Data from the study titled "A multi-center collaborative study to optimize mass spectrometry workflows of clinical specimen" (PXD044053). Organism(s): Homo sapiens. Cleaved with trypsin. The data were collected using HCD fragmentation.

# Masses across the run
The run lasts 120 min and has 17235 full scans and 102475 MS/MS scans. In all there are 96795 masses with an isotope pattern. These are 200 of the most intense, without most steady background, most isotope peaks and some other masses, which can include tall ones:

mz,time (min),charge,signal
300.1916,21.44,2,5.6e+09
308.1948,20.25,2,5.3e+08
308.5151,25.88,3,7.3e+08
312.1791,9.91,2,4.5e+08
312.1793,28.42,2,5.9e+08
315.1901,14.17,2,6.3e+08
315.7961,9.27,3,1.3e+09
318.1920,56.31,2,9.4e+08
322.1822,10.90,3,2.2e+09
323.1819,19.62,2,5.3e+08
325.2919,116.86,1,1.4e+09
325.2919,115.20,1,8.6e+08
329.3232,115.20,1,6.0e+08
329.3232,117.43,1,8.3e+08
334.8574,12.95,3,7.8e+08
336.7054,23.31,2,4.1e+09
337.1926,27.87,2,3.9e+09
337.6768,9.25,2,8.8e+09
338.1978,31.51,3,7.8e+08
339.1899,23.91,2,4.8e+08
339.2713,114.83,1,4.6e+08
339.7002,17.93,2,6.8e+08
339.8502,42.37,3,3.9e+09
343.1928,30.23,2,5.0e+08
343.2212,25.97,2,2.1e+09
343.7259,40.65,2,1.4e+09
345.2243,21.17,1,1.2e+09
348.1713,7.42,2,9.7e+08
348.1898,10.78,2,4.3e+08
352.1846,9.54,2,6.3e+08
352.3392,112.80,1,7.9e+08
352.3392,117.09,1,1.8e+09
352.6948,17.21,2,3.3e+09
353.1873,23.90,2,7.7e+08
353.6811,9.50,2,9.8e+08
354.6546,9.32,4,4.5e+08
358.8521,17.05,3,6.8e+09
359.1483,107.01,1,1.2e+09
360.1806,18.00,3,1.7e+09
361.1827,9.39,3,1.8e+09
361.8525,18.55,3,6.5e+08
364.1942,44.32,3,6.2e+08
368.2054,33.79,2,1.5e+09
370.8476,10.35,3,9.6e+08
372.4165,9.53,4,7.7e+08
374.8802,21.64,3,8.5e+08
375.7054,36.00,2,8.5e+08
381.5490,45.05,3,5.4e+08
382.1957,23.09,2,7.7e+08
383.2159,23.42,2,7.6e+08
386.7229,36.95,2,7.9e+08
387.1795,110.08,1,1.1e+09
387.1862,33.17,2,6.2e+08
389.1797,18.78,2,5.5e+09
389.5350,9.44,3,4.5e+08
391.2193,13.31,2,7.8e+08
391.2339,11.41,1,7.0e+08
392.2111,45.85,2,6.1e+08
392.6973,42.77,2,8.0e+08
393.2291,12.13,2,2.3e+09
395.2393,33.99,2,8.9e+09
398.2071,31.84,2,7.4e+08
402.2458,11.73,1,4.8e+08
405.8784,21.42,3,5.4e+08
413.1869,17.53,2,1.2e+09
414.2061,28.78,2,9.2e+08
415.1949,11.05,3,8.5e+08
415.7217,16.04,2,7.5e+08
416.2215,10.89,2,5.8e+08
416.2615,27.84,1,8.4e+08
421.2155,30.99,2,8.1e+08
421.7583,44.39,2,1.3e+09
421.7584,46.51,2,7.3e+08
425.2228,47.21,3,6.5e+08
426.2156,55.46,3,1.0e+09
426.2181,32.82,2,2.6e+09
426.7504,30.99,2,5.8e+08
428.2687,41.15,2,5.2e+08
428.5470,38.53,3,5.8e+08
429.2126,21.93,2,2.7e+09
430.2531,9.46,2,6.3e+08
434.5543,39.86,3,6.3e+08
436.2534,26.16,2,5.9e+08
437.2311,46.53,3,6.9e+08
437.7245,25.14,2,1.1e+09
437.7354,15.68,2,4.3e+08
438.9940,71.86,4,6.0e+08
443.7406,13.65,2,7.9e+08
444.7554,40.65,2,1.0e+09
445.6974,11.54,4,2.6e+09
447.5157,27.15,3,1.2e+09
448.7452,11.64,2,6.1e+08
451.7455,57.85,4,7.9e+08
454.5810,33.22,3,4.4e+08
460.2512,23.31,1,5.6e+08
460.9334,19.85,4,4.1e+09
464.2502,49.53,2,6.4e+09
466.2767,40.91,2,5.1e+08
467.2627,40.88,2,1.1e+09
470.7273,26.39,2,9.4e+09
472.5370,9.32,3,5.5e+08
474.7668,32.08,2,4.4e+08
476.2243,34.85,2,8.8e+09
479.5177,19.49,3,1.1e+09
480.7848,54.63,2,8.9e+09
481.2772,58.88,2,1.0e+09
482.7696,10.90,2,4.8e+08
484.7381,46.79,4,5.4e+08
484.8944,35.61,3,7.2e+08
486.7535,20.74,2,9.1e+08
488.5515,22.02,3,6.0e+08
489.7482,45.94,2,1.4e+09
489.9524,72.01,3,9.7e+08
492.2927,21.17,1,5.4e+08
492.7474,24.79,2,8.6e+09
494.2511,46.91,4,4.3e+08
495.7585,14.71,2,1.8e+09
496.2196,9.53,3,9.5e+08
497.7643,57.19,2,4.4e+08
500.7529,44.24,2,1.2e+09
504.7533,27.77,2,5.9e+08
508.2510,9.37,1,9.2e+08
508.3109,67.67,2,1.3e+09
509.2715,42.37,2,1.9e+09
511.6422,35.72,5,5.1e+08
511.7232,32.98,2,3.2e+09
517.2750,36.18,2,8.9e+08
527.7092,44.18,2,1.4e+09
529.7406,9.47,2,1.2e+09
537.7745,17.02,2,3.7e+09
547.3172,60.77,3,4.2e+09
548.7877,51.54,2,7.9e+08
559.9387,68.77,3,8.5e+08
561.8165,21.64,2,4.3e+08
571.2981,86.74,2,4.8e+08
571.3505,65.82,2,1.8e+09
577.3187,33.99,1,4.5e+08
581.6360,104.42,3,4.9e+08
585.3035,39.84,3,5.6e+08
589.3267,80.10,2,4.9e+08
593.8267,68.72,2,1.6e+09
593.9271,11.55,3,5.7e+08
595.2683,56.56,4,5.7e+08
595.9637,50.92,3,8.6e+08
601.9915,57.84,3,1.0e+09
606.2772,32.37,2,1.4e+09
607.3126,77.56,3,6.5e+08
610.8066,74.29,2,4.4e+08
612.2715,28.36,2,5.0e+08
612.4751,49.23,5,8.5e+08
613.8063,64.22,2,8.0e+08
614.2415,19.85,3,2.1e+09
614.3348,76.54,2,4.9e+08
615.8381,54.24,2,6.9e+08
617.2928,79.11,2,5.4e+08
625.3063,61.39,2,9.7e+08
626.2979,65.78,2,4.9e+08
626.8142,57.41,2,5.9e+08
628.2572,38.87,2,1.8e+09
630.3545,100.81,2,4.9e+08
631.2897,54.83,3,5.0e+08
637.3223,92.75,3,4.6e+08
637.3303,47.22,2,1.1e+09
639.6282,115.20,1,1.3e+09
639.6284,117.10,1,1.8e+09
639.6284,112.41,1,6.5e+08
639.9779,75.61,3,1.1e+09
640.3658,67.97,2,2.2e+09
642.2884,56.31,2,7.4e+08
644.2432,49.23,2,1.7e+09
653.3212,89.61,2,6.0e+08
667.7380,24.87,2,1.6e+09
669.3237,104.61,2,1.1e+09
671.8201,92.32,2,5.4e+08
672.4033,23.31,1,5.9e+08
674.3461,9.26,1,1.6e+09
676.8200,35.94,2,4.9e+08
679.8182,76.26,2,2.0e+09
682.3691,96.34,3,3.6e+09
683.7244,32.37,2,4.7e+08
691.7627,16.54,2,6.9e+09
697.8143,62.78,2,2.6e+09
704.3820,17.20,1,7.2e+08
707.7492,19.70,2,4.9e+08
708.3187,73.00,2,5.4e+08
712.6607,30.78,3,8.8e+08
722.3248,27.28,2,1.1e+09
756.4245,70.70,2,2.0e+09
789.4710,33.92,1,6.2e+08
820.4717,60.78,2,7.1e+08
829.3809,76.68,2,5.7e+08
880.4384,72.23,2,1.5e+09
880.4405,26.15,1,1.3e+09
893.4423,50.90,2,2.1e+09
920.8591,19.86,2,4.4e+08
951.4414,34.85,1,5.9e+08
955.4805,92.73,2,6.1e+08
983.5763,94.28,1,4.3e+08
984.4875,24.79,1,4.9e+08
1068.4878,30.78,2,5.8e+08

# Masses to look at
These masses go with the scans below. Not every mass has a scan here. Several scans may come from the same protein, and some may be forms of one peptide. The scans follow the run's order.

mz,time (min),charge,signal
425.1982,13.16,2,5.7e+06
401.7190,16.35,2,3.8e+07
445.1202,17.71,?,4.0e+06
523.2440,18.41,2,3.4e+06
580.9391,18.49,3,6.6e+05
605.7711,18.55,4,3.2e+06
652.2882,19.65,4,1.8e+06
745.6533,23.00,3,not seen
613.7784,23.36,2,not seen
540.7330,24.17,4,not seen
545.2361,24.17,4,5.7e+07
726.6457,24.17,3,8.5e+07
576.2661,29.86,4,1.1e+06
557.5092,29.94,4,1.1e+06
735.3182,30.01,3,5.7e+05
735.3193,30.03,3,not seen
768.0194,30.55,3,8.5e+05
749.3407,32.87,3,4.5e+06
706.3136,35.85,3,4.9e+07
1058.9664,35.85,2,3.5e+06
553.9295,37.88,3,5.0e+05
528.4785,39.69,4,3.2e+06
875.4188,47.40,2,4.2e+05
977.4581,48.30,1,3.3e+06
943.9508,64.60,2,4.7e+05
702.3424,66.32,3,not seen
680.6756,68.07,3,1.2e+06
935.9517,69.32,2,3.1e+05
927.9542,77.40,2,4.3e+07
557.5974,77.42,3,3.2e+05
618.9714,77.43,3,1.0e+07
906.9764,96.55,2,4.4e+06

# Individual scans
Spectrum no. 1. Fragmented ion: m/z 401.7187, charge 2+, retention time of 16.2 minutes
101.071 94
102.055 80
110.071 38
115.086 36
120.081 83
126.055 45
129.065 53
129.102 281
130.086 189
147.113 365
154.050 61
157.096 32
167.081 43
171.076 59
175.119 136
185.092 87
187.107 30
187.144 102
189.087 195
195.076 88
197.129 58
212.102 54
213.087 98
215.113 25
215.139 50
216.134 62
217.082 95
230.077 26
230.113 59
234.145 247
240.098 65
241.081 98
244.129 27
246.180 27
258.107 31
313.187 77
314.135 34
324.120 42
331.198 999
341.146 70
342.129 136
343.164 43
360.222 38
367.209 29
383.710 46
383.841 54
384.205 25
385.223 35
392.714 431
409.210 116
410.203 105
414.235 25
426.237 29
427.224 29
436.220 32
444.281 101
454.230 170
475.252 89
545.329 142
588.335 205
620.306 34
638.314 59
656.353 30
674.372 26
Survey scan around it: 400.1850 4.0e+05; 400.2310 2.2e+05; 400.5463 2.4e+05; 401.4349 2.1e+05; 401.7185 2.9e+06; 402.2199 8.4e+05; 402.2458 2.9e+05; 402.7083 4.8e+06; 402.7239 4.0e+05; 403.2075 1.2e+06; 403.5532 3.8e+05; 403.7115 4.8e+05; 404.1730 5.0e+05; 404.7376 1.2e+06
Peak annotations:
ion	m/z
a1	101.071
imm. E	102.055
y1-H2O	129.102
y1-NH3	130.086
y1	147.113
int PS-CO	157.096
int PS-H2O	167.081
int PS	185.092
int TL-CO	187.144
int TL-H2O	197.129
int TL	215.139
y2-H2O	216.134
a2	230.113
y2	234.145
b2-H2O	240.098
b2-NH3	241.081
b2	258.107
y3-H2O	313.187
y3	331.198
b3-H2O	341.146
b3-NH3	342.129
p-H2O 2+	392.714
y4	444.281
b4-H2O	454.230
y5	545.329
b6-H2O	638.314
y6	674.372
Proposed peptides:
  QETLPSK | confident, 99%
Protein: Osteopontin (SPP1, P10451)

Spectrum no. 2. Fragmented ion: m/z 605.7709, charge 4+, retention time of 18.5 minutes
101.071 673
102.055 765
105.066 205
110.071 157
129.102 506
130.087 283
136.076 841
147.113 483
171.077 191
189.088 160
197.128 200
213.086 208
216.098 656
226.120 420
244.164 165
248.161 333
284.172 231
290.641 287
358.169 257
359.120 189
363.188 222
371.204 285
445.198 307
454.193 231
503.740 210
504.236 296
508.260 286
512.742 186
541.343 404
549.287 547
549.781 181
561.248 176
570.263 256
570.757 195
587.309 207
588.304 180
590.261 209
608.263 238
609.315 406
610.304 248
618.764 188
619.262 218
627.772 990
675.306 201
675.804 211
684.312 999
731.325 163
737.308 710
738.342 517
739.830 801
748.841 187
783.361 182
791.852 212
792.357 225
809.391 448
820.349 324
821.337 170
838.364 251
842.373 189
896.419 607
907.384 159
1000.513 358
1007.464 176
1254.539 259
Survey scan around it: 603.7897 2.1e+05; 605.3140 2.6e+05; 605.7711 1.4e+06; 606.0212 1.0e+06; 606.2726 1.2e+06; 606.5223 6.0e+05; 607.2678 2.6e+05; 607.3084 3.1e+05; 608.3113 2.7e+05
Peak annotations:
ion	m/z
imm. Q	101.071
imm. E	102.055
imm. H	110.071
y1-H2O	129.102
y1-NH3	130.087
imm. Y	136.076
y1	147.113
b3-NH3 2+	171.077
int TS	189.088
int SQ	216.098
b2-NH3	226.120
y2	284.172
b3	358.169
int DDQ	359.120
y3	371.204
b4	445.198
b8-H2O 2+	454.193
y9-H2O 2+	503.740
y9-NH3 2+	504.236
y4	508.260
y9 2+	512.742
y10-H2O 2+	561.248
y10 2+	570.263
b5-H2O	590.261
b5	608.263
y5	609.315
y11-H2O 2+	618.764
y11-NH3 2+	619.262
y11 2+	627.772
y12-H2O 2+	675.306
y12-NH3 2+	675.804
y12 2+	684.312
b6	737.308
y6	738.342
y13-NH3 2+	739.830
y14 2+	791.852
y7-NH3	792.357
y7	809.391
b7-H2O	820.349
b7-NH3	821.337
b7	838.364
y15 2+	842.373
y8	896.419
b8-H2O	907.384
y9-NH3	1007.464
y11	1254.539
Proposed peptides:
  GK[Carbamidomethyl]DSYETSQLDDQSAETHSHK | leaning, 65%
  [Carbamidomethyl]-GKDSYETSQLDDQSAETHSHK | doubtful, 5%
Protein: Osteopontin (SPP1, P10451), if the peptide is right

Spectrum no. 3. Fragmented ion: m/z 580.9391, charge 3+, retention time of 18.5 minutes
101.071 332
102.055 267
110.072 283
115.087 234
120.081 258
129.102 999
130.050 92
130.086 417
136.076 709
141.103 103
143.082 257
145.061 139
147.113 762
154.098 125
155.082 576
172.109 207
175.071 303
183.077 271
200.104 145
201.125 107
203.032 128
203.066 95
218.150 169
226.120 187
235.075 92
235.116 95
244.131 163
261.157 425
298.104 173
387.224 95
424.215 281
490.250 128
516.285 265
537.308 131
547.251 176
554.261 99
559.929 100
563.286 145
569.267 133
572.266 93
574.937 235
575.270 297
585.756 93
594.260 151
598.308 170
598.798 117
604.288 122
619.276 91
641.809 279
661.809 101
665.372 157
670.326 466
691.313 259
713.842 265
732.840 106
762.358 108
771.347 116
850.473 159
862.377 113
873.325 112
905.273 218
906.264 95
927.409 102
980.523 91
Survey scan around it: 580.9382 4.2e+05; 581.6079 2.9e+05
Peak annotations:
ion	m/z
a1	101.071
imm. E	102.055
y1-H2O	129.102
y1-NH3	130.086
imm. Y	136.076
int SG	145.061
y1	147.113
a2	172.109
int SS	175.071
b2-NH3	183.077
b2	200.104
int DS	203.066
y2-NH3	244.131
y2	261.157
b3-NH3	298.104
y3	424.215
y4	537.308
int EEK[Carbamidomethyl]Q	572.266
p-H2O 3+	574.937
p-NH3 3+	575.270
y9 2+	598.308
y10 2+	641.809
y11-NH3 2+	661.809
y5	665.372
y11 2+	670.326
y12 2+	713.842
y13-H2O 2+	762.358
y13 2+	771.347
y6	850.473
b9-H2O	873.325
Proposed peptides:
  QADSGSSEEK[Carbamidomethyl]QLYNK | leaning, 75%
Protein: Osteopontin (SPP1, P10451), if the peptide is right

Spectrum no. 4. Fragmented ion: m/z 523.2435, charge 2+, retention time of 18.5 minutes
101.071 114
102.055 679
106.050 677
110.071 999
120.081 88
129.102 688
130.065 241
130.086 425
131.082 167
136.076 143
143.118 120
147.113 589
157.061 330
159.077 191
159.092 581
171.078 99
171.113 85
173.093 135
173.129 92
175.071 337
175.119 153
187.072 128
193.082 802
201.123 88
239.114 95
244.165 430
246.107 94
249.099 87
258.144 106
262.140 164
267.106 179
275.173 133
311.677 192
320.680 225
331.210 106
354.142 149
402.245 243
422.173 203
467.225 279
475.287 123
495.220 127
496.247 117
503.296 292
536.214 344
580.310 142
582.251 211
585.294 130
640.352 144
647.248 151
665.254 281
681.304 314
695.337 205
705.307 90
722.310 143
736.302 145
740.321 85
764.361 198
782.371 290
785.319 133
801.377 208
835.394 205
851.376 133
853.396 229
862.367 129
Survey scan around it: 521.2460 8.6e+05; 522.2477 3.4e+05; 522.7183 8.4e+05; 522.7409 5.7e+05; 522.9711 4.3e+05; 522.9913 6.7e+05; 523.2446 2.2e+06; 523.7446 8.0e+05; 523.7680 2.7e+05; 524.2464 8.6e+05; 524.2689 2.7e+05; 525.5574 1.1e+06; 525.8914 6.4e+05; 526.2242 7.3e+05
Peak annotations:
ion	m/z
imm. E	102.055
y1	106.050
imm. H	110.071
a2	173.129
y2-H2O	175.071
y2	193.082
b2	201.123
y3-H2O	246.107
int SHE	354.142
b4	467.225
int HELD	495.220
b5	580.310
b6	695.337
b7-H2O	764.361
b7	782.371
b8-H2O	835.394
Proposed peptides:
  ISHELDSASS | confident, 99%
Protein: Osteopontin (SPP1, P10451)

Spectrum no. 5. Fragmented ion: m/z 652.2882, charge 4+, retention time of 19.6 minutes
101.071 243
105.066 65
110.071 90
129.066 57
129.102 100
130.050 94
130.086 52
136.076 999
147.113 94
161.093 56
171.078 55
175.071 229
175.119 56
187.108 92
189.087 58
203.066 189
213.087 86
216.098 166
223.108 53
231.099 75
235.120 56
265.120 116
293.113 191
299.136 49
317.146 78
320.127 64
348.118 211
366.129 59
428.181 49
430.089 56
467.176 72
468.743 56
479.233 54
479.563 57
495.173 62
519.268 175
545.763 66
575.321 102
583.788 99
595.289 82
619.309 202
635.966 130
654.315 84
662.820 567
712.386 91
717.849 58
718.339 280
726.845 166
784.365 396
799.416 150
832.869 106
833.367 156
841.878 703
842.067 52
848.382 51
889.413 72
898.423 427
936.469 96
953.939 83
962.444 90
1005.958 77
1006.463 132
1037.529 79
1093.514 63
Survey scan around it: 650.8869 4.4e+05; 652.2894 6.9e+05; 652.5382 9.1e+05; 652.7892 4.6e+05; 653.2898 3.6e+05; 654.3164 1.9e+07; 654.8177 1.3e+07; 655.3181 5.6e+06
Peak annotations:
ion	m/z
imm. Q	101.071
imm. H	110.071
imm. Y	136.076
int TS-CO	161.093
int TS-H2O	171.078
a2	175.071
y1	175.119
int TS	189.087
b2	203.066
int ET-H2O	213.087
int SQ	216.098
int ET	231.099
int YE-CO	265.120
int YE	293.113
int TSQ-H2O	299.136
int TSQ	317.146
b3-H2O	348.118
b3	366.129
a4	467.176
y7 2+	468.743
b4	495.173
y8 2+	519.268
y4	575.321
y9 2+	583.788
y10 2+	619.309
y11-NH3 2+	654.315
y11 2+	662.820
y5	712.386
y12-H2O 2+	717.849
y12-NH3 2+	718.339
y12 2+	726.845
y13 2+	784.365
y6	799.416
y14-H2O 2+	832.869
y14-NH3 2+	833.367
y14 2+	841.878
y15-H2O 2+	889.413
y15 2+	898.423
y7	936.469
y16-NH3 2+	953.939
y16 2+	962.444
y17 2+	1005.958
y17 2+ isotope	1006.463
y8	1037.529
Proposed peptides:
  DSYETSQLDDQSAETHSHK[Carbamidomethyl]QSR | leaning, 65%
  DSYETSQLDDQSAETHSH[Carbamidomethyl]KQSR | doubtful, 5%
Protein: Osteopontin (SPP1, P10451), if the peptide is right

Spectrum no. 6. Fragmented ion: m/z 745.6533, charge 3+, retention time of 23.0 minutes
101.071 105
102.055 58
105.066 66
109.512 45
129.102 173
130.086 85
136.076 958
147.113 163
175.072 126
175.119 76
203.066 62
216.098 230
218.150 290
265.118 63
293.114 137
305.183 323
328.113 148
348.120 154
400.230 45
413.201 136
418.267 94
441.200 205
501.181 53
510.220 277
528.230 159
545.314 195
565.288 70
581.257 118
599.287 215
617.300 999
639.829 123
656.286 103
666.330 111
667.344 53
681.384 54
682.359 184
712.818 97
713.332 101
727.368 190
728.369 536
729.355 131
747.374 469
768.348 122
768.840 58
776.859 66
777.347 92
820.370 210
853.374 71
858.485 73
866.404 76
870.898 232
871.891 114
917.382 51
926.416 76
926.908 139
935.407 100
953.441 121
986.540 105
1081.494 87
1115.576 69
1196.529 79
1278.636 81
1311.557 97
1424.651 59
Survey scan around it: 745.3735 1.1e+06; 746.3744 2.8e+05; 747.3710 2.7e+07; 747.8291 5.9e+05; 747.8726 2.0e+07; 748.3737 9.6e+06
Peak annotations:
ion	m/z
imm. Q	101.071
imm. E	102.055
y1-H2O	129.102
y1-NH3	130.086
imm. Y	136.076
y1	147.113
a2	175.072
b2	203.066
b3-H2O	348.120
y4	565.288
y11 2+	656.286
y5	666.330
y12 2+	712.818
y13-NH3 2+	768.348
y13 2+	776.859
y14 2+	820.370
y7	866.404
y15 2+	870.898
y16-H2O 2+	926.416
y16-NH3 2+	926.908
y16 2+	935.407
y8	953.441
y9	1081.494
y10	1196.529
y11	1311.557
y12	1424.651
Proposed peptides:
  DSYETSQLDDQSAETHSH[Carbamidomethyl]K | doubtful, 35%
  DSYETSQLDDQSAETH[Carbamidomethyl]SHK | doubtful, 35%
Protein: Osteopontin (SPP1, P10451), if the peptide is right

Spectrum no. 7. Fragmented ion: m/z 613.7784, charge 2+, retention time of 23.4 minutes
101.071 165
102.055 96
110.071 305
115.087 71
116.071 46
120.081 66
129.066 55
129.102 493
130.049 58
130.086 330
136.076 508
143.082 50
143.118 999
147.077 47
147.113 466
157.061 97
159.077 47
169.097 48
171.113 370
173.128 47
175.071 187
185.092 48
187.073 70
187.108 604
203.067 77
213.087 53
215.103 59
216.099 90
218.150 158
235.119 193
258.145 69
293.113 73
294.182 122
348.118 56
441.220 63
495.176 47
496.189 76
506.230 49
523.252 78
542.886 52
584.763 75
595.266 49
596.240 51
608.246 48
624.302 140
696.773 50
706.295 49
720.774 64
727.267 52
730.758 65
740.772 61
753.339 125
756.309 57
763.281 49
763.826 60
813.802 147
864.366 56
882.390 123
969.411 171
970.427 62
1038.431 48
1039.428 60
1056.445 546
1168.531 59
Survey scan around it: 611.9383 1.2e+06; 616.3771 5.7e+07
Peak annotations:
ion	m/z
imm. E	102.055
imm. F	120.081
y1-H2O	129.102
y1-NH3	130.086
a2	143.118
int SS-CO	147.077
y1	147.113
int SS-H2O	157.061
int VS-H2O	169.097
b2	171.113
int SS	175.071
int VS	187.108
int TN	216.099
b3	258.145
y2	294.182
y4-NH3	506.230
y4	523.252
y5	624.302
y6	753.339
y7-H2O	864.366
y7	882.390
y8	969.411
y9-H2O	1038.431
y9-NH3	1039.428
y9	1056.445
Proposed peptides:
  AVSSEETNDFK | confident, 99%
Protein: Osteopontin (SPP1, P10451)

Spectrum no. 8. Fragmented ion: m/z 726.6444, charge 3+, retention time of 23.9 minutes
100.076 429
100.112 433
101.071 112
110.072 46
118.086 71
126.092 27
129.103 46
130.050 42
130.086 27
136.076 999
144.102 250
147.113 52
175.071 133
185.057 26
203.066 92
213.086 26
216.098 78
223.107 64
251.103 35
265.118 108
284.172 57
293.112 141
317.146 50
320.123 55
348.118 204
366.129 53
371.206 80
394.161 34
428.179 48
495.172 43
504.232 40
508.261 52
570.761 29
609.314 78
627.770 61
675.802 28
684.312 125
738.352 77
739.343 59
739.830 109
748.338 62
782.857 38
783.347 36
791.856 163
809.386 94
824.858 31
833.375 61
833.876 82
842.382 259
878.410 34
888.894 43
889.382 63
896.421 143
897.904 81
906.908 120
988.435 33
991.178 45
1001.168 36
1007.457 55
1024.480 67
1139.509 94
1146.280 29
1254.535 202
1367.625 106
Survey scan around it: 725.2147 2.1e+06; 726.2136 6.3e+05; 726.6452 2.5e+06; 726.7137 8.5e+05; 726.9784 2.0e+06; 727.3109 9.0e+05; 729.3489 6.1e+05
Peak annotations:
ion	m/z
imm. Q	101.071
imm. H	110.072
y1-H2O	129.103
y1-NH3	130.086
imm. Y	136.076
y1	147.113
a2	175.071
b2-H2O	185.057
b2	203.066
int SQ	216.098
int SY-CO	223.107
int SY	251.103
int YE-CO	265.118
y2	284.172
int YE	293.112
int TSQ	317.146
b3-H2O	348.118
b3	366.129
y3	371.206
int YET	394.161
b4	495.172
y9-NH3 2+	504.232
y4	508.261
y5	609.314
y11 2+	627.770
y12-NH3 2+	675.802
y12 2+	684.312
y6	738.352
y13-H2O 2+	739.343
y13-NH3 2+	739.830
y13 2+	748.338
y14-H2O 2+	782.857
y14-NH3 2+	783.347
y14 2+	791.856
y7	809.386
y15-H2O 2+	833.375
y15-NH3 2+	833.876
y15 2+	842.382
y8-H2O	878.410
y8	896.421
y16-H2O 2+	897.904
y16 2+	906.908
y17 2+	988.435
y9-NH3	1007.457
y9	1024.480
y10	1139.509
y11	1254.535
y12	1367.625
Proposed peptides:
  DSYETSQLDDQSAETHSHK | confident, 99%
Protein: Osteopontin (SPP1, P10451)

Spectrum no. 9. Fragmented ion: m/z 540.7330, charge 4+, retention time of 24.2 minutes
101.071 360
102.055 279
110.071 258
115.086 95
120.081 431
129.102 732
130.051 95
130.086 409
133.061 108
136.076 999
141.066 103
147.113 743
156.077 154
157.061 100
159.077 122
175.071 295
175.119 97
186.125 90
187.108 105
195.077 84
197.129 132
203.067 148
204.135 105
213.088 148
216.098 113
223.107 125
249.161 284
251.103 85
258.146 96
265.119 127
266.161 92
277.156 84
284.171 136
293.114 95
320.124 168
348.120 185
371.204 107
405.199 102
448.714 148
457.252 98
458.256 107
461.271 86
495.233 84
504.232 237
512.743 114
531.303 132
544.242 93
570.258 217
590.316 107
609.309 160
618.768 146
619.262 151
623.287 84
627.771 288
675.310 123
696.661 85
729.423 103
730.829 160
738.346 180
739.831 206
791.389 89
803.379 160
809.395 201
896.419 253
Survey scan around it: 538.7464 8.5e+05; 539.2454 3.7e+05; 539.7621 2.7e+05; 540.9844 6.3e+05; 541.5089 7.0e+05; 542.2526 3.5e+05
Compared with scan 8, this peptide measures about 18.01 Da lighter. Recurring here: scan 8's b2, y1, y2, y3, y5, y6, y7 and y8. Moved by the same mass, divided by the ion's charge: that scan's y11 2+ to 618.768, y12 2+ to 675.310.
Peak annotations:
ion	m/z
imm. Q	101.071
imm. E	102.055
imm. H	110.071
y1-H2O	129.102
y1-NH3	130.086
imm. Y	136.076
int SA-H2O	141.066
y1	147.113
int SA	159.077
a2	175.071
b2	203.067
int SQ	216.098
int SY-CO	223.107
int SY	251.103
int YE-CO	265.119
y2-H2O	266.161
y2	284.171
int YE	293.114
b3-H2O	348.120
y3	371.204
y7 2+	405.199
y8 2+	448.714
y9-NH3 2+	504.232
y9 2+	512.743
y10 2+	570.258
y5	609.309
y11 2+	618.768
y12 2+	675.310
y13-NH3 2+	730.829
y6	738.346
y7-H2O	791.389
y7	809.395
y8	896.419
Proposed peptides:
  DSYETSQLD[Dehydrated]DQSAETHSHK | leaning, 65%
  DSYET[Dehydrated]SQLDDQSAETHSHK | doubtful, 10%
Protein: Osteopontin (SPP1, P10451), if the peptide is right

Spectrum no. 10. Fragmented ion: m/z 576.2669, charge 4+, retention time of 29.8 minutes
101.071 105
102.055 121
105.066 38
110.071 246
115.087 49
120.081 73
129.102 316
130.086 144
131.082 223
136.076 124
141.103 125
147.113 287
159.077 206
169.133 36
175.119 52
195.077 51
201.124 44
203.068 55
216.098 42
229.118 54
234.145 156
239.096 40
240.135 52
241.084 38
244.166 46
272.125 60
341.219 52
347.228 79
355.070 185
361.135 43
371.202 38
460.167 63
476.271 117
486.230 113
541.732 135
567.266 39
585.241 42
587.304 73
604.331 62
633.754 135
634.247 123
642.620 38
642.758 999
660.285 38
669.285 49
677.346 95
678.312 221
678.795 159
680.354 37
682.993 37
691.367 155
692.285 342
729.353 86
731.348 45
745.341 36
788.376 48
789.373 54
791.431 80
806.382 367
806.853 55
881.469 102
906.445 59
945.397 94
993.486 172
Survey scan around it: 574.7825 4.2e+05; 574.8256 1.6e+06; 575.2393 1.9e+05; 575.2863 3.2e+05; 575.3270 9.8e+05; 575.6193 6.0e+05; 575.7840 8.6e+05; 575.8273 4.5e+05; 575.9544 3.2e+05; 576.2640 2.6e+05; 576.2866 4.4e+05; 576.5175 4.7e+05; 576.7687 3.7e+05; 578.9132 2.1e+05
Peak annotations:
ion	m/z
imm. Q	101.071
imm. E	102.055
imm. H	110.071
b2-H2O 2+	120.081
y1-H2O	129.102
y1-NH3	130.086
y1	147.113
int LS	201.124
int SD	203.068
int SQ	216.098
int ID	229.118
y2	234.145
b2-NH3	240.135
y3	347.228
b3	371.202
int ESNE	460.167
y4	476.271
b4	486.230
b9 2+	541.732
b10 2+	585.241
y5-NH3	587.304
y5	604.331
b11-H2O 2+	633.754
b11-NH3 2+	634.247
b11 2+	642.758
y6	691.367
b12 2+	692.285
y7-H2O	788.376
y7-NH3	789.373
y7	806.382
b8	945.397
Proposed peptides:
  K[Carbamidomethyl]ANDESNEHSDVIDSQELSK | tentative, 40%
  [Carbamidomethyl]-KANDESNEHSDVIDSQELSK | doubtful, 30%
Protein: Osteopontin (SPP1, P10451), if the peptide is right

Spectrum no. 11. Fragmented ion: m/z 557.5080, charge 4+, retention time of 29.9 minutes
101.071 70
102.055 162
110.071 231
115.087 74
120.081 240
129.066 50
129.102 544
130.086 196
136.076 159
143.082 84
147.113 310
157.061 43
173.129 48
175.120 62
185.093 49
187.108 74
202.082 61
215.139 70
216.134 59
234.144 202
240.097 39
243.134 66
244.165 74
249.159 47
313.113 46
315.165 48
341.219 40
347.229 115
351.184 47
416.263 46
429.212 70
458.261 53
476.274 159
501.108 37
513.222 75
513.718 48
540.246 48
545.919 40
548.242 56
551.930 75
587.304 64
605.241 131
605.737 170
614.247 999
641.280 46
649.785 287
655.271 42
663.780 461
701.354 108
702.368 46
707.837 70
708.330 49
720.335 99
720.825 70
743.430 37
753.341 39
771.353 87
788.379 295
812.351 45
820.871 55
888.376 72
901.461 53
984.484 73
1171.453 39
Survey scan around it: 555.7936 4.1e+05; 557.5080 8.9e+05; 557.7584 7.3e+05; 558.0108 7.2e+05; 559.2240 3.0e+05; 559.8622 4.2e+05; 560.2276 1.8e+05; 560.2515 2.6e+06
Peak annotations:
ion	m/z
imm. Q	101.071
imm. E	102.055
imm. H	110.071
y1-H2O	129.102
y1-NH3	130.086
y1	147.113
int SN	202.082
int EL-CO	215.139
y2-H2O	216.134
y2	234.144
int EL	243.134
int D[Dehydrated]SQ	313.113
y3	347.229
b4	429.212
y4-H2O	458.261
y4	476.274
b9 2+	513.222
b5-H2O	540.246
y5-NH3	587.304
b11-H2O 2+	605.241
b11-NH3 2+	605.737
b11 2+	614.247
b12-NH3 2+	655.271
b12 2+	663.780
b13 2+	720.335
y7-NH3	771.353
y7	788.379
b15 2+	812.351
b8	888.376
y8	901.461
Proposed peptides:
  KANDESNEHSDVID[Dehydrated]SQELSK | tentative, 60%
  KANDESNEHSDVIDS[Dehydrated]QELSK | doubtful, 30%
Protein: Osteopontin (SPP1, P10451)

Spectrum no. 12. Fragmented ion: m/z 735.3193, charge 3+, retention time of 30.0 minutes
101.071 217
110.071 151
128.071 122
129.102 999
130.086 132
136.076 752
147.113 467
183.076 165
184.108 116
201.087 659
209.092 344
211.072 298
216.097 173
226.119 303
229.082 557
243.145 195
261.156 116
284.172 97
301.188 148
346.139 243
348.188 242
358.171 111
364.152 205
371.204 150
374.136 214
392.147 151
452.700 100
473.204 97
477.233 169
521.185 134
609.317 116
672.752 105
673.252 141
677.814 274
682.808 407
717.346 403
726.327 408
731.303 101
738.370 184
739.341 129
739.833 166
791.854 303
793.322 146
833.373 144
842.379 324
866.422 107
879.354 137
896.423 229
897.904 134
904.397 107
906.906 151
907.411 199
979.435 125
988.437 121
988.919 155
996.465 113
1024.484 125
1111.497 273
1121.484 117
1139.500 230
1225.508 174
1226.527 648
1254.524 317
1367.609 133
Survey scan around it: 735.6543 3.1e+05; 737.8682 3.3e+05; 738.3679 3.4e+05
Against scan 8, this peptide measures about 26.02 Da heavier. The peaks in common include that scan's y9, y10, y11, y12, y14 2+, y15 2+, y16 2+ and y17 2+. Moved by the same mass: scan 8's b3 to 392.147, b4 to 521.185.
Peak annotations:
ion	m/z
imm. Q	101.071
imm. H	110.071
y1-H2O	129.102
y1-NH3	130.086
imm. Y	136.076
y1	147.113
a2	201.087
b2-H2O	211.072
int SQ	216.097
b2	229.082
y2	284.172
a3	364.152
y3	371.204
b3-H2O	374.136
b3	392.147
b4	521.185
y5	609.317
y13-H2O 2+	739.341
y13-NH3 2+	739.833
y14 2+	791.854
y15-H2O 2+	833.373
y15 2+	842.379
y8	896.423
y16-H2O 2+	897.904
y16 2+	906.906
y16 2+ isotope	907.411
y17-H2O 2+	979.435
y17 2+	988.437
y9	1024.484
y10-H2O	1121.484
y10	1139.500
y11	1254.524
y12	1367.609
Proposed peptides:
  [Delta:H(2)C(2)]-DSYETSQLDDQSAETHSHK | fairly confident, 85%
Protein: Osteopontin (SPP1, P10451)

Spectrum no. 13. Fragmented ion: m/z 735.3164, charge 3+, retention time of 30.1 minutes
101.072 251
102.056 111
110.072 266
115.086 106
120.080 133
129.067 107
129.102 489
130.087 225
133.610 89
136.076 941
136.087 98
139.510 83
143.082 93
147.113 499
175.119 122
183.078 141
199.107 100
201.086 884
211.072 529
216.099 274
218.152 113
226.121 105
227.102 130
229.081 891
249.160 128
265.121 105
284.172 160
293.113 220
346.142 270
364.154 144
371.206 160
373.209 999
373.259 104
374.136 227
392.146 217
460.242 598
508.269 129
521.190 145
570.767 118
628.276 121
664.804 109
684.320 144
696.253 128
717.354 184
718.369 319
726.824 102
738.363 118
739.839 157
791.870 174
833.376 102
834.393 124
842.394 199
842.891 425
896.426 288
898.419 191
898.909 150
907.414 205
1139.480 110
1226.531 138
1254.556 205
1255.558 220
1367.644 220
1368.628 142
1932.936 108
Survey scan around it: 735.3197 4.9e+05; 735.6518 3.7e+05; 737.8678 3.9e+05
Same precursor as scan 12 and at about the same time. Shared peaks include that scan's b3, b4, y1, y2, y3, y8, y14 2+ and y15 2+.
Peak annotations:
ion	m/z
imm. Q	101.072
imm. E	102.056
imm. H	110.072
y1-H2O	129.102
y1-NH3	130.087
imm. Y	136.076
y1	147.113
a2	201.086
b2-H2O	211.072
int SQ	216.099
b2	229.081
y2	284.172
a3	364.154
y3	371.206
b3-H2O	374.136
b3	392.146
y4	508.269
b4	521.190
y12 2+	684.320
y6	738.363
y13-NH3 2+	739.839
y14 2+	791.870
y15-H2O 2+	833.376
y15 2+	842.394
y8	896.426
y11	1254.556
y11 isotope	1255.558
y12	1367.644
Proposed peptides:
  [Delta:H(2)C(2)]-DSYETSQLDDQSAETHSHK | fairly confident, 85%
Protein: Osteopontin (SPP1, P10451)

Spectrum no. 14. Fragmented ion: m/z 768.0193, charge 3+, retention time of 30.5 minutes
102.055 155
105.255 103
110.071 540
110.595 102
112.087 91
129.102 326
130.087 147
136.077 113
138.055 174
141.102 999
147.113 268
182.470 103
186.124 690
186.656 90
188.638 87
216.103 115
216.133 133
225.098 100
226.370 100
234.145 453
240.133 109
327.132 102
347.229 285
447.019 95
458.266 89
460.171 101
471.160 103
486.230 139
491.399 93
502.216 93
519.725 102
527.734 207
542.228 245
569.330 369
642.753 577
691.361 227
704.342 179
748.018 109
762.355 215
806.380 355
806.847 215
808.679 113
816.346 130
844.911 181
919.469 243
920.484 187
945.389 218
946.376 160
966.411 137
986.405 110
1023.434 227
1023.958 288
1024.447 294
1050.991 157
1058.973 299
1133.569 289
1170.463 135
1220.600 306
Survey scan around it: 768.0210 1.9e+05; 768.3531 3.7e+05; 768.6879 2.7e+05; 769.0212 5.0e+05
Peak annotations:
ion	m/z
imm. E	102.055
imm. H	110.071
y1-H2O	129.102
y1-NH3	130.087
y1	147.113
y2-H2O	216.133
int HS	225.098
y2	234.145
b2-NH3	240.133
y3	347.229
y4-H2O	458.266
b4	486.230
b11 2+	642.753
y6	691.361
p-NH3 3+	762.355
y7	806.380
b7	816.346
y8	919.469
b8	945.389
y17 2+	966.411
y18 2+	1023.434
y19 2+	1058.973
y10	1133.569
y11	1220.600
Proposed peptides:
  K[Carbamidomethyl]ANDESNEHSDVIDSQELSK | tentative, 50%
  [Carbamidomethyl]-KANDESNEHSDVIDSQELSK | tentative, 40%
Protein: Osteopontin (SPP1, P10451)

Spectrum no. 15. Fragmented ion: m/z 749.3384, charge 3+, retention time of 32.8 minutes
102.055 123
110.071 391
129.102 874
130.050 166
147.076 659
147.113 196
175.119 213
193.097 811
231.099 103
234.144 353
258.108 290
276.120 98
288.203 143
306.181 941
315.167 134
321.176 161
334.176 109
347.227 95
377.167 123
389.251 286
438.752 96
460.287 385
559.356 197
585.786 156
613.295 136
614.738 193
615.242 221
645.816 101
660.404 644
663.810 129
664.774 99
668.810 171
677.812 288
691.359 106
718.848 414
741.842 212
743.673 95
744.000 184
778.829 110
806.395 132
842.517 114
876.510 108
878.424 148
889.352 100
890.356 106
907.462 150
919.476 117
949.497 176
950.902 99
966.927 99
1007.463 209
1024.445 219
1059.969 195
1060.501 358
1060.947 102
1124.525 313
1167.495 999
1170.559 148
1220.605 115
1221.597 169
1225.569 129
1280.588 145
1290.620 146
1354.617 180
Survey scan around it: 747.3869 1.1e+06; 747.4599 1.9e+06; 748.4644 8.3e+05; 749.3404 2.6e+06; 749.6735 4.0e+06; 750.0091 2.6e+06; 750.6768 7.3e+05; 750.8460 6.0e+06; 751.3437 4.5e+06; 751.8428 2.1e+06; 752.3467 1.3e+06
Peak annotations:
ion	m/z
imm. E	102.055
imm. H	110.071
y1-H2O	129.102
y1	147.113
y2	234.144
b3	315.167
y3	347.227
b11 2+	614.738
b11 2+ isotope	615.242
y6	691.359
p-NH3 3+	743.673
y7	806.395
b8	889.352
b8 isotope	890.356
y8	919.476
y11	1220.605
Proposed peptides:
  KAN[Deamidated]DESNEHSDVIDSQELSK | tentative, 55%
  KANDESN[Deamidated]EHSDVIDSQELSK | doubtful, 30%
Protein: Osteopontin (SPP1, P10451)

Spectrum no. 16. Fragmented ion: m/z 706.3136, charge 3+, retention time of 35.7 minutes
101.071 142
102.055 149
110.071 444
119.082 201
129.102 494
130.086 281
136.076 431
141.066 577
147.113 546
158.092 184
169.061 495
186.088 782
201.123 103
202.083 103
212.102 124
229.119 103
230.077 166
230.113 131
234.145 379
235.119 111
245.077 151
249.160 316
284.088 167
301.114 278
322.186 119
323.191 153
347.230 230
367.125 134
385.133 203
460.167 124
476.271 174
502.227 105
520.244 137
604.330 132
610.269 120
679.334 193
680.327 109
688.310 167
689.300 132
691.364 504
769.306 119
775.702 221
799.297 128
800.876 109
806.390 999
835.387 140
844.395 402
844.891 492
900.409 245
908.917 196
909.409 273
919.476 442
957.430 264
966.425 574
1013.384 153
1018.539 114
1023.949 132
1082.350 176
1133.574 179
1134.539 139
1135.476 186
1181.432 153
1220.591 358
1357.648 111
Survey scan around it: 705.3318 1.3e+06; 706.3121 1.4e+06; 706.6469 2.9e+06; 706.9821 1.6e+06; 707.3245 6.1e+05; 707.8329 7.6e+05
Peak annotations:
ion	m/z
imm. Q	101.071
imm. E	102.055
imm. H	110.071
y1-H2O	129.102
y1-NH3	130.086
y1	147.113
a2	158.092
b2-NH3	169.061
b2	186.088
int LS	201.123
int SN	202.083
int ID	229.119
int ND	230.077
y2	234.145
int DE	245.077
b3-NH3	284.088
b3	301.114
y3	347.230
int ESNE	460.167
y4	476.271
y5	604.330
y12 2+	679.334
y6	691.364
y14 2+	800.876
y7	806.390
y15-H2O 2+	835.387
y15 2+	844.395
y15 2+ isotope	844.891
y16-NH3 2+	900.409
y16 2+	908.917
y8	919.476
y17-H2O 2+	957.430
y17 2+	966.425
y9	1018.539
y10	1133.574
b11-NH3	1181.432
y11	1220.591
y12	1357.648
Proposed peptides:
  ANDESNEHSDVIDSQELSK | confident, 99%
Protein: Osteopontin (SPP1, P10451)

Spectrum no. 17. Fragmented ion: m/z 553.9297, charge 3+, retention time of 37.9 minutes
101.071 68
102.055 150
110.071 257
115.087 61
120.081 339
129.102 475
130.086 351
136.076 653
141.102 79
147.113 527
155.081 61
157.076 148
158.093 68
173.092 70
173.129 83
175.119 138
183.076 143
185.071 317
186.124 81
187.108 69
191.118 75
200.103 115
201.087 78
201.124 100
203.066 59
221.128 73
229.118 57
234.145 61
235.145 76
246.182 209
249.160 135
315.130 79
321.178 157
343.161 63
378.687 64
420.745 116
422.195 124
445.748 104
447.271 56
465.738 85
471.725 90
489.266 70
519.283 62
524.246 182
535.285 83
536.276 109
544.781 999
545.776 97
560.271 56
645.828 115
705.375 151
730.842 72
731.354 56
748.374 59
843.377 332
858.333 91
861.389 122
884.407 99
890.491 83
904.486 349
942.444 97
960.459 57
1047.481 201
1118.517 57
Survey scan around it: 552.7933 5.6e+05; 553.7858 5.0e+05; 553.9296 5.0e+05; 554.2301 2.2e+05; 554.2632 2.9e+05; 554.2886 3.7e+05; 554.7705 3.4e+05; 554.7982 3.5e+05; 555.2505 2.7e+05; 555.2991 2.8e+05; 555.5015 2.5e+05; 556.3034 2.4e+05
Peak annotations:
ion	m/z
imm. Q	101.071
y1-H2O	129.102
y1-NH3	130.086
y1	147.113
b2-NH3	183.076
y2-H2O	186.124
y2-NH3	187.108
b2	200.103
b3	315.130
int DLN	343.161
y4	447.271
y9 2+	524.246
y13 2+	730.842
y6-NH3	731.354
y6	748.374
y9	1047.481
y10	1118.517
Proposed peptides:
  AQDLNAPSDWDSRGK | confident, 98%
Protein: Osteopontin (SPP1, P10451)

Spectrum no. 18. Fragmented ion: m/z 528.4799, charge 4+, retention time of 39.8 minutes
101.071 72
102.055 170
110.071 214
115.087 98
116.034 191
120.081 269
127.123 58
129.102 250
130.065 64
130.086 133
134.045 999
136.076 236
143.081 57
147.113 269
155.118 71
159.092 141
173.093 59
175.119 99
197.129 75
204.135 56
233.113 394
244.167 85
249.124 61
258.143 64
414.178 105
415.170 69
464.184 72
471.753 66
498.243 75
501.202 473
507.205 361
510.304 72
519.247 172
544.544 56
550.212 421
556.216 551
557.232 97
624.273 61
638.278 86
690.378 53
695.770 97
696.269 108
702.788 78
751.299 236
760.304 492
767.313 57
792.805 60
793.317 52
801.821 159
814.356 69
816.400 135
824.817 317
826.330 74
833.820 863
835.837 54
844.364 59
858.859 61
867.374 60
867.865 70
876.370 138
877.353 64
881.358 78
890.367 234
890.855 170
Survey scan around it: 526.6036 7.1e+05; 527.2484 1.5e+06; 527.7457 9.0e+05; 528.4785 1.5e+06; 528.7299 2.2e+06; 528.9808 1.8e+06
Peak annotations:
ion	m/z
a1	102.055
imm. H	110.071
y1-H2O	116.034
imm. F	120.081
y1	134.045
y2	233.113
a2	249.124
b3	414.178
b4	501.202
b12 3+	507.205
b13 3+	556.216
b5	638.278
b11 2+	702.788
b12-H2O 2+	751.299
b12 2+	760.304
b6	767.313
b13-H2O 2+	824.817
b13 2+	833.820
b14-H2O 2+	881.358
b14 2+	890.367
Proposed peptides:
  EFHSHEFHSHEDM[Oxidation]LVVD | confident, 99%
Protein: Osteopontin (SPP1, P10451)

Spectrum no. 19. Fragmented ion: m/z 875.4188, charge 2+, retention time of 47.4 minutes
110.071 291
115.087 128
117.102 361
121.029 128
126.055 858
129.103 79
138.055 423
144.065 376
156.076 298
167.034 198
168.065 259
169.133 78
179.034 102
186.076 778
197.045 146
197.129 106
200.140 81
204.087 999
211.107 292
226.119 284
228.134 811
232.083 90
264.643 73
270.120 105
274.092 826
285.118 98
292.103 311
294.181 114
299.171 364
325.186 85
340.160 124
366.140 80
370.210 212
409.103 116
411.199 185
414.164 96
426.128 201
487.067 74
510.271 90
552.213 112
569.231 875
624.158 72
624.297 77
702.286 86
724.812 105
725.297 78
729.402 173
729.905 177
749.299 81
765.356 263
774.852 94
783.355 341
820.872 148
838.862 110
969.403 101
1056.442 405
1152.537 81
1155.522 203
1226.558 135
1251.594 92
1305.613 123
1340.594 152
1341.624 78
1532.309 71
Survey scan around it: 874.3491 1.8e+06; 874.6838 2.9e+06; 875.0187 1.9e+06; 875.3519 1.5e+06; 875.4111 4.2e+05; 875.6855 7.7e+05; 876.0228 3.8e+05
Relative to scan 7, the neutral mass is about 523.28 Da heavier. Shared peaks include scan 7's y2, y5, y8 and y9.
Peak annotations:
ion	m/z
y1-H2O	129.103
y2	294.181
y5	624.297
y14-NH3 2+	774.852
y14 2+	783.355
y8	969.403
y9	1056.442
y10	1155.522
y11	1226.558
y12	1340.594
b13	1341.624
Proposed peptides:
  LAPQNAVSSEETNDFK | fairly confident, 90%
Protein: Osteopontin (SPP1, P10451)

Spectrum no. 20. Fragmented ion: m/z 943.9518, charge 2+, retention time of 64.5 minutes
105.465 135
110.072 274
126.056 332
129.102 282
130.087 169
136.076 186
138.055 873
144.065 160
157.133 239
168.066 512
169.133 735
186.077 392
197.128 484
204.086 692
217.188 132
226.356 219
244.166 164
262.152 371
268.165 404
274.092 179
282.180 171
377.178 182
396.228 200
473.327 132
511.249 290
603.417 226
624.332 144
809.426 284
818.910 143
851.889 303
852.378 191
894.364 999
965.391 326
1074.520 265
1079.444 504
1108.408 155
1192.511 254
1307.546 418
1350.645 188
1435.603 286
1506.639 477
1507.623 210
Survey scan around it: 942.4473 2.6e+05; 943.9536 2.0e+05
Peak annotations:
ion	m/z
a2	157.133
y2	262.152
int PVA	268.165
b3	282.180
y3	377.178
int PVAQD	511.249
int PVAQDL	624.332
y15 2+	851.889
y7	894.364
y8	965.391
y9	1079.444
y10	1192.511
y11	1307.546
y12	1435.603
y13	1506.639
Proposed peptides:
  AIPVAQDLNAPSDW[Dioxidation]DSR | fairly confident, 85%
Protein: Osteopontin (SPP1, P10451)

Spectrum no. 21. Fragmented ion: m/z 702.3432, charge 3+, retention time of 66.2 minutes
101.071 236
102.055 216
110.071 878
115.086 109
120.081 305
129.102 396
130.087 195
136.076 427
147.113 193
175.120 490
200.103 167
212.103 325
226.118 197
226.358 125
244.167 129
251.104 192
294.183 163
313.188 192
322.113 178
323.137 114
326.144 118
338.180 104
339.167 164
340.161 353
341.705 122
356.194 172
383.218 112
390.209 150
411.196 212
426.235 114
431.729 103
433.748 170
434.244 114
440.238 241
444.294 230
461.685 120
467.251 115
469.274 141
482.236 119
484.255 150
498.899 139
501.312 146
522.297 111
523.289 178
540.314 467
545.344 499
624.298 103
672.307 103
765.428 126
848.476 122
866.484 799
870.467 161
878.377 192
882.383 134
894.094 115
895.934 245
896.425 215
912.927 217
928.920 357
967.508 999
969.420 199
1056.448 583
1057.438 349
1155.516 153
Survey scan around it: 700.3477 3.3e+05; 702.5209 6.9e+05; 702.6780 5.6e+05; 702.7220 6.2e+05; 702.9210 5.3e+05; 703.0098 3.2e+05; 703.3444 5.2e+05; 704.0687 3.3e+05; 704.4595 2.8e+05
Against scan 19, this peptide measures about 355.18 Da heavier. The peaks in common include scan 19's y2, y5, y8, y9 and y10.
Peak annotations:
ion	m/z
a1	101.071
imm. E	102.055
imm. F	120.081
y1-H2O	129.102
y1-NH3	130.087
y1	147.113
y2	294.183
b3-H2O	338.180
b3-NH3	339.167
int PQN	340.161
b3	356.194
int APQN	411.196
b4	469.274
b5-H2O	522.297
b5-NH3	523.289
b5	540.314
y5	624.298
b7	765.428
y7	882.383
y8	969.420
y9	1056.448
y10	1155.516
Proposed peptides:
  QNLLAPQNAVSSEETNDFK | confident, 99%
Protein: Osteopontin (SPP1, P10451)

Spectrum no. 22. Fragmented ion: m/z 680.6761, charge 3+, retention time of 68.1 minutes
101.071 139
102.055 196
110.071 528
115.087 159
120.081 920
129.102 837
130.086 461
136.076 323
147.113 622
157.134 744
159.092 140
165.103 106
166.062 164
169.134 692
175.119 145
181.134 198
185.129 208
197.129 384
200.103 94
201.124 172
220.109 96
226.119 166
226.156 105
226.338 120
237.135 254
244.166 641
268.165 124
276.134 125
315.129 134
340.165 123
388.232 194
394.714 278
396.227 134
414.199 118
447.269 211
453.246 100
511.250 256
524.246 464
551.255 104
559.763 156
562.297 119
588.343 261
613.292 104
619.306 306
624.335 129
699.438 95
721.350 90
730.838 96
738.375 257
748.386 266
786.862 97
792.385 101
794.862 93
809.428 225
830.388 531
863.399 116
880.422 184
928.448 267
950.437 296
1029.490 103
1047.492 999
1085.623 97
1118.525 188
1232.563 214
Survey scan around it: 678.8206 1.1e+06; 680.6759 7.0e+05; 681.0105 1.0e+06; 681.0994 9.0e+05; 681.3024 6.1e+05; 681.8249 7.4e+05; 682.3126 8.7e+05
Against scan 17, the neutral mass is about 380.24 Da heavier. Recurring here: that scan's y1, y4, y6, y9, y9 2+, y10 and y13 2+.
Peak annotations:
ion	m/z
imm. Q	101.071
y1-H2O	129.102
y1-NH3	130.086
y1	147.113
a2	157.134
imm. W	159.092
b2	185.129
int PVA	268.165
int AQD	315.129
int PVAQ	396.227
int VAQD	414.199
y4	447.269
int PVAQD	511.250
y9 2+	524.246
y10-NH3 2+	551.255
y10 2+	559.763
y5	562.297
y17 3+	619.306
int PVAQDL	624.335
y13 2+	730.838
y6	748.386
y14 2+	794.862
y15 2+	830.388
y7	863.399
y17 2+	928.448
y8	950.437
y9-H2O	1029.490
y9	1047.492
y10	1118.525
y11	1232.563
Proposed peptides:
  AIPVAQDLNAPSDWDSRGK | confident, 99%
Protein: Osteopontin (SPP1, P10451)

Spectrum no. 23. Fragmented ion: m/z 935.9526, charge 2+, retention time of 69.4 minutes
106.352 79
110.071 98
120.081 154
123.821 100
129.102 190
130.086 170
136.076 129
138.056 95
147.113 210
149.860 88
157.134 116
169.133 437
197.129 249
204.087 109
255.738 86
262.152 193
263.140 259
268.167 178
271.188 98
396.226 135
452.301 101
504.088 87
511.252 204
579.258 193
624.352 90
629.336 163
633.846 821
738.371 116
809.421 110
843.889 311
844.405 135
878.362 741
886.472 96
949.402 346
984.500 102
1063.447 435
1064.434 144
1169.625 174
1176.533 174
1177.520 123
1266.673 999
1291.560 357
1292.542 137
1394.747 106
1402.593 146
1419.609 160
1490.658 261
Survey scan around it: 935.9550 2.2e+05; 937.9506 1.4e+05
Relative to scan 20, the neutral mass is about 16.00 Da lighter. Shared peaks include scan 20's y2. Shifted by that mass: that scan's y7 to 878.362, y8 to 949.402, y9 to 1063.447, y10 to 1176.533, y11 to 1291.560.
Peak annotations:
ion	m/z
a2	157.134
y2	262.152
int PVA	268.167
int PVAQ	396.226
int PVAQD	511.252
y4	579.258
y15 2+	843.889
y7	878.362
y8	949.402
y9	1063.447
y10	1176.533
y11	1291.560
y12-NH3	1402.593
y12	1419.609
y13	1490.658
Proposed peptides:
  AIPVAQDLNAPSDW[Oxidation]DSR | leaning, 70%
Protein: Osteopontin (SPP1, P10451), if the peptide is right

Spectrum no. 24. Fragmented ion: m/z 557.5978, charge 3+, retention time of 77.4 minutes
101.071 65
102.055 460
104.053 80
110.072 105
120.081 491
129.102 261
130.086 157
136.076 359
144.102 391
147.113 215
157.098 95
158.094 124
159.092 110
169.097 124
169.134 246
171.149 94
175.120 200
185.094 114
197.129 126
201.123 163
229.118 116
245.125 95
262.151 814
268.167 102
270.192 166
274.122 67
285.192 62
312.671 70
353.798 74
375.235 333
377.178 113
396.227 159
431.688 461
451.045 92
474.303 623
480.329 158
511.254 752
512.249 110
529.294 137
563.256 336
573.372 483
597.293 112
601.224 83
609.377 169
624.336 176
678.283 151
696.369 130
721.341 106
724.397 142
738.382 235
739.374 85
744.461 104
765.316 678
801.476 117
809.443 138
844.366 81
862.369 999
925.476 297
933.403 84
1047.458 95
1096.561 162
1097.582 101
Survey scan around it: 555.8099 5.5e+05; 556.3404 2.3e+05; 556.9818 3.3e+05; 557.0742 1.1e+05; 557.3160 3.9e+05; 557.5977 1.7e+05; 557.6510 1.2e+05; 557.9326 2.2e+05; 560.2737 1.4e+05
Peak annotations:
ion	m/z
imm. Q	101.071
int PS-CO	157.098
y1-NH3	158.094
imm. W	159.092
int AP	169.097
a2	169.134
y1	175.120
int PS	185.094
b2	197.129
int DL-CO	201.123
int DL	229.118
y2-NH3	245.125
y2	262.151
b3	268.167
y3	377.178
b4	396.227
y7 2+	431.688
b5	511.254
y4	563.256
int PSDWD	601.224
b6	624.336
y5	678.283
b7-NH3	721.341
b7	738.382
y6	765.316
y7-H2O	844.366
y7	862.369
y8	933.403
y9	1047.458
Proposed peptides:
  PVAQDLNAPSDWDSR | confident, 99%
Protein: Osteopontin (SPP1, P10451)

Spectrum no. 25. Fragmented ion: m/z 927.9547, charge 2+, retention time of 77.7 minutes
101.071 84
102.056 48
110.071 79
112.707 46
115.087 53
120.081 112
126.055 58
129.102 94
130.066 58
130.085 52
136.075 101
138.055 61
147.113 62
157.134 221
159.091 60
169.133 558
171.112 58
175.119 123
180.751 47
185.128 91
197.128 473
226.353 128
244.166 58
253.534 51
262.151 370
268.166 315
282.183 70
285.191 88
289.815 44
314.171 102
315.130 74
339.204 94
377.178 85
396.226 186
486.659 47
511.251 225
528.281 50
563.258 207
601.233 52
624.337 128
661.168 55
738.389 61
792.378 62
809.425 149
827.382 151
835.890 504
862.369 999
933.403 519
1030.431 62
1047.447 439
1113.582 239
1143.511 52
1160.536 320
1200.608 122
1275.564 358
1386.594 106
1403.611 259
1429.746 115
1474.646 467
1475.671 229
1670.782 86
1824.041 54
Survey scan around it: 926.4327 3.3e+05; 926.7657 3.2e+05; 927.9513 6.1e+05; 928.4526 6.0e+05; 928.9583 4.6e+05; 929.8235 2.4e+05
Compared with scan 20, this peptide measures about 31.99 Da lighter. The peaks in common include that scan's b3, y2 and y3. Shifted by that mass: scan 20's y7 to 862.369, y8 to 933.403, y9 to 1047.447, y10 to 1160.536, y11 to 1275.564.
Peak annotations:
ion	m/z
imm. Q	101.071
a2	157.134
imm. W	159.091
int PV-CO	169.133
int VA	171.112
y1	175.119
b2	185.128
int PV	197.128
y2	262.151
int PVA	268.166
b3	282.183
int AQD	315.130
y3	377.178
int PVAQ	396.226
int PVAQD	511.251
y4	563.258
int PVAQDL	624.337
y15-NH3 2+	827.382
y15 2+	835.890
y7	862.369
y8	933.403
y9-NH3	1030.431
y9	1047.447
y10-NH3	1143.511
y10	1160.536
y11	1275.564
y12-NH3	1386.594
y12	1403.611
y13	1474.646
y15	1670.782
Proposed peptides:
  AIPVAQDLNAPSDWDSR | confident, 99%
Protein: Osteopontin (SPP1, P10451)

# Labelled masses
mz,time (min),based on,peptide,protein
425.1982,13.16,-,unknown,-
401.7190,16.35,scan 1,QETLPSK,SPP1
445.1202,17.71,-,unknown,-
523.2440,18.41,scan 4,ISHELDSASS,SPP1
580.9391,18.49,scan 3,QADSGSSEEK[Carbamidomethyl]QLYNK (uncertain),"SPP1, if the peptide is right"
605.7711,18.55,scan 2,GK[Carbamidomethyl]DSYETSQLDDQSAETHSHK (uncertain),"SPP1, if the peptide is right"
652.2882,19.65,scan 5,DSYETSQLDDQSAETHSHK[Carbamidomethyl]QSR (uncertain),"SPP1, if the peptide is right"
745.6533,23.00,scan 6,DSYETSQLDDQSAETHSH[Carbamidomethyl]K (only a guess),"SPP1, if the peptide is right"
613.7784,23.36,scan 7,AVSSEETNDFK,SPP1
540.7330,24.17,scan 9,DSYETSQLD[Dehydrated]DQSAETHSHK (uncertain),"SPP1, if the peptide is right"
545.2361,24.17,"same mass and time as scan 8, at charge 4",DSYETSQLDDQSAETHSHK,SPP1
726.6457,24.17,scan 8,DSYETSQLDDQSAETHSHK,SPP1
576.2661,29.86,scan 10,K[Carbamidomethyl]ANDESNEHSDVIDSQELSK (only a guess),"SPP1, if the peptide is right"
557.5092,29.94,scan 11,KANDESNEHSDVID[Dehydrated]SQELSK (site uncertain),SPP1
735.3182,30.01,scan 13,[Delta:H(2)C(2)]-DSYETSQLDDQSAETHSHK,SPP1
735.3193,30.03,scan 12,[Delta:H(2)C(2)]-DSYETSQLDDQSAETHSHK,SPP1
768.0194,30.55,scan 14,K[Carbamidomethyl]ANDESNEHSDVIDSQELSK (site uncertain),SPP1
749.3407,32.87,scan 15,KAN[Deamidated]DESNEHSDVIDSQELSK (site uncertain),SPP1
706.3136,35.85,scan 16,ANDESNEHSDVIDSQELSK,SPP1
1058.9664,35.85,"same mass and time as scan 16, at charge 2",ANDESNEHSDVIDSQELSK,SPP1
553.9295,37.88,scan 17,AQDLNAPSDWDSRGK,SPP1
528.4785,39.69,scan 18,EFHSHEFHSHEDM[Oxidation]LVVD,SPP1
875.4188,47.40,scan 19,LAPQNAVSSEETNDFK,SPP1
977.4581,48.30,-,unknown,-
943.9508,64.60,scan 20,AIPVAQDLNAPSDW[Dioxidation]DSR,SPP1
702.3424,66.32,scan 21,QNLLAPQNAVSSEETNDFK,SPP1
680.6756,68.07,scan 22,AIPVAQDLNAPSDWDSRGK,SPP1
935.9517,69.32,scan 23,AIPVAQDLNAPSDW[Oxidation]DSR (uncertain),"SPP1, if the peptide is right"
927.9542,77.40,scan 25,AIPVAQDLNAPSDWDSR,SPP1
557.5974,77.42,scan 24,PVAQDLNAPSDWDSR,SPP1
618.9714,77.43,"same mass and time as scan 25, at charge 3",AIPVAQDLNAPSDWDSR,SPP1
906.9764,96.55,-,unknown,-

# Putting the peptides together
- Scans 1, 4, 7, 8, 11, 12, 13, 14, 15, 16, 17, 18, 19, 20, 21, 22, 24 and 25: 13 peptides of Osteopontin (SPP1, P10451). These scans cover residues 52-77, 204-241, 249-268, 272-288 and 302-311 of its 314 residues. Scans 2, 3, 5, 6, 9, 10 and 23 may belong here too.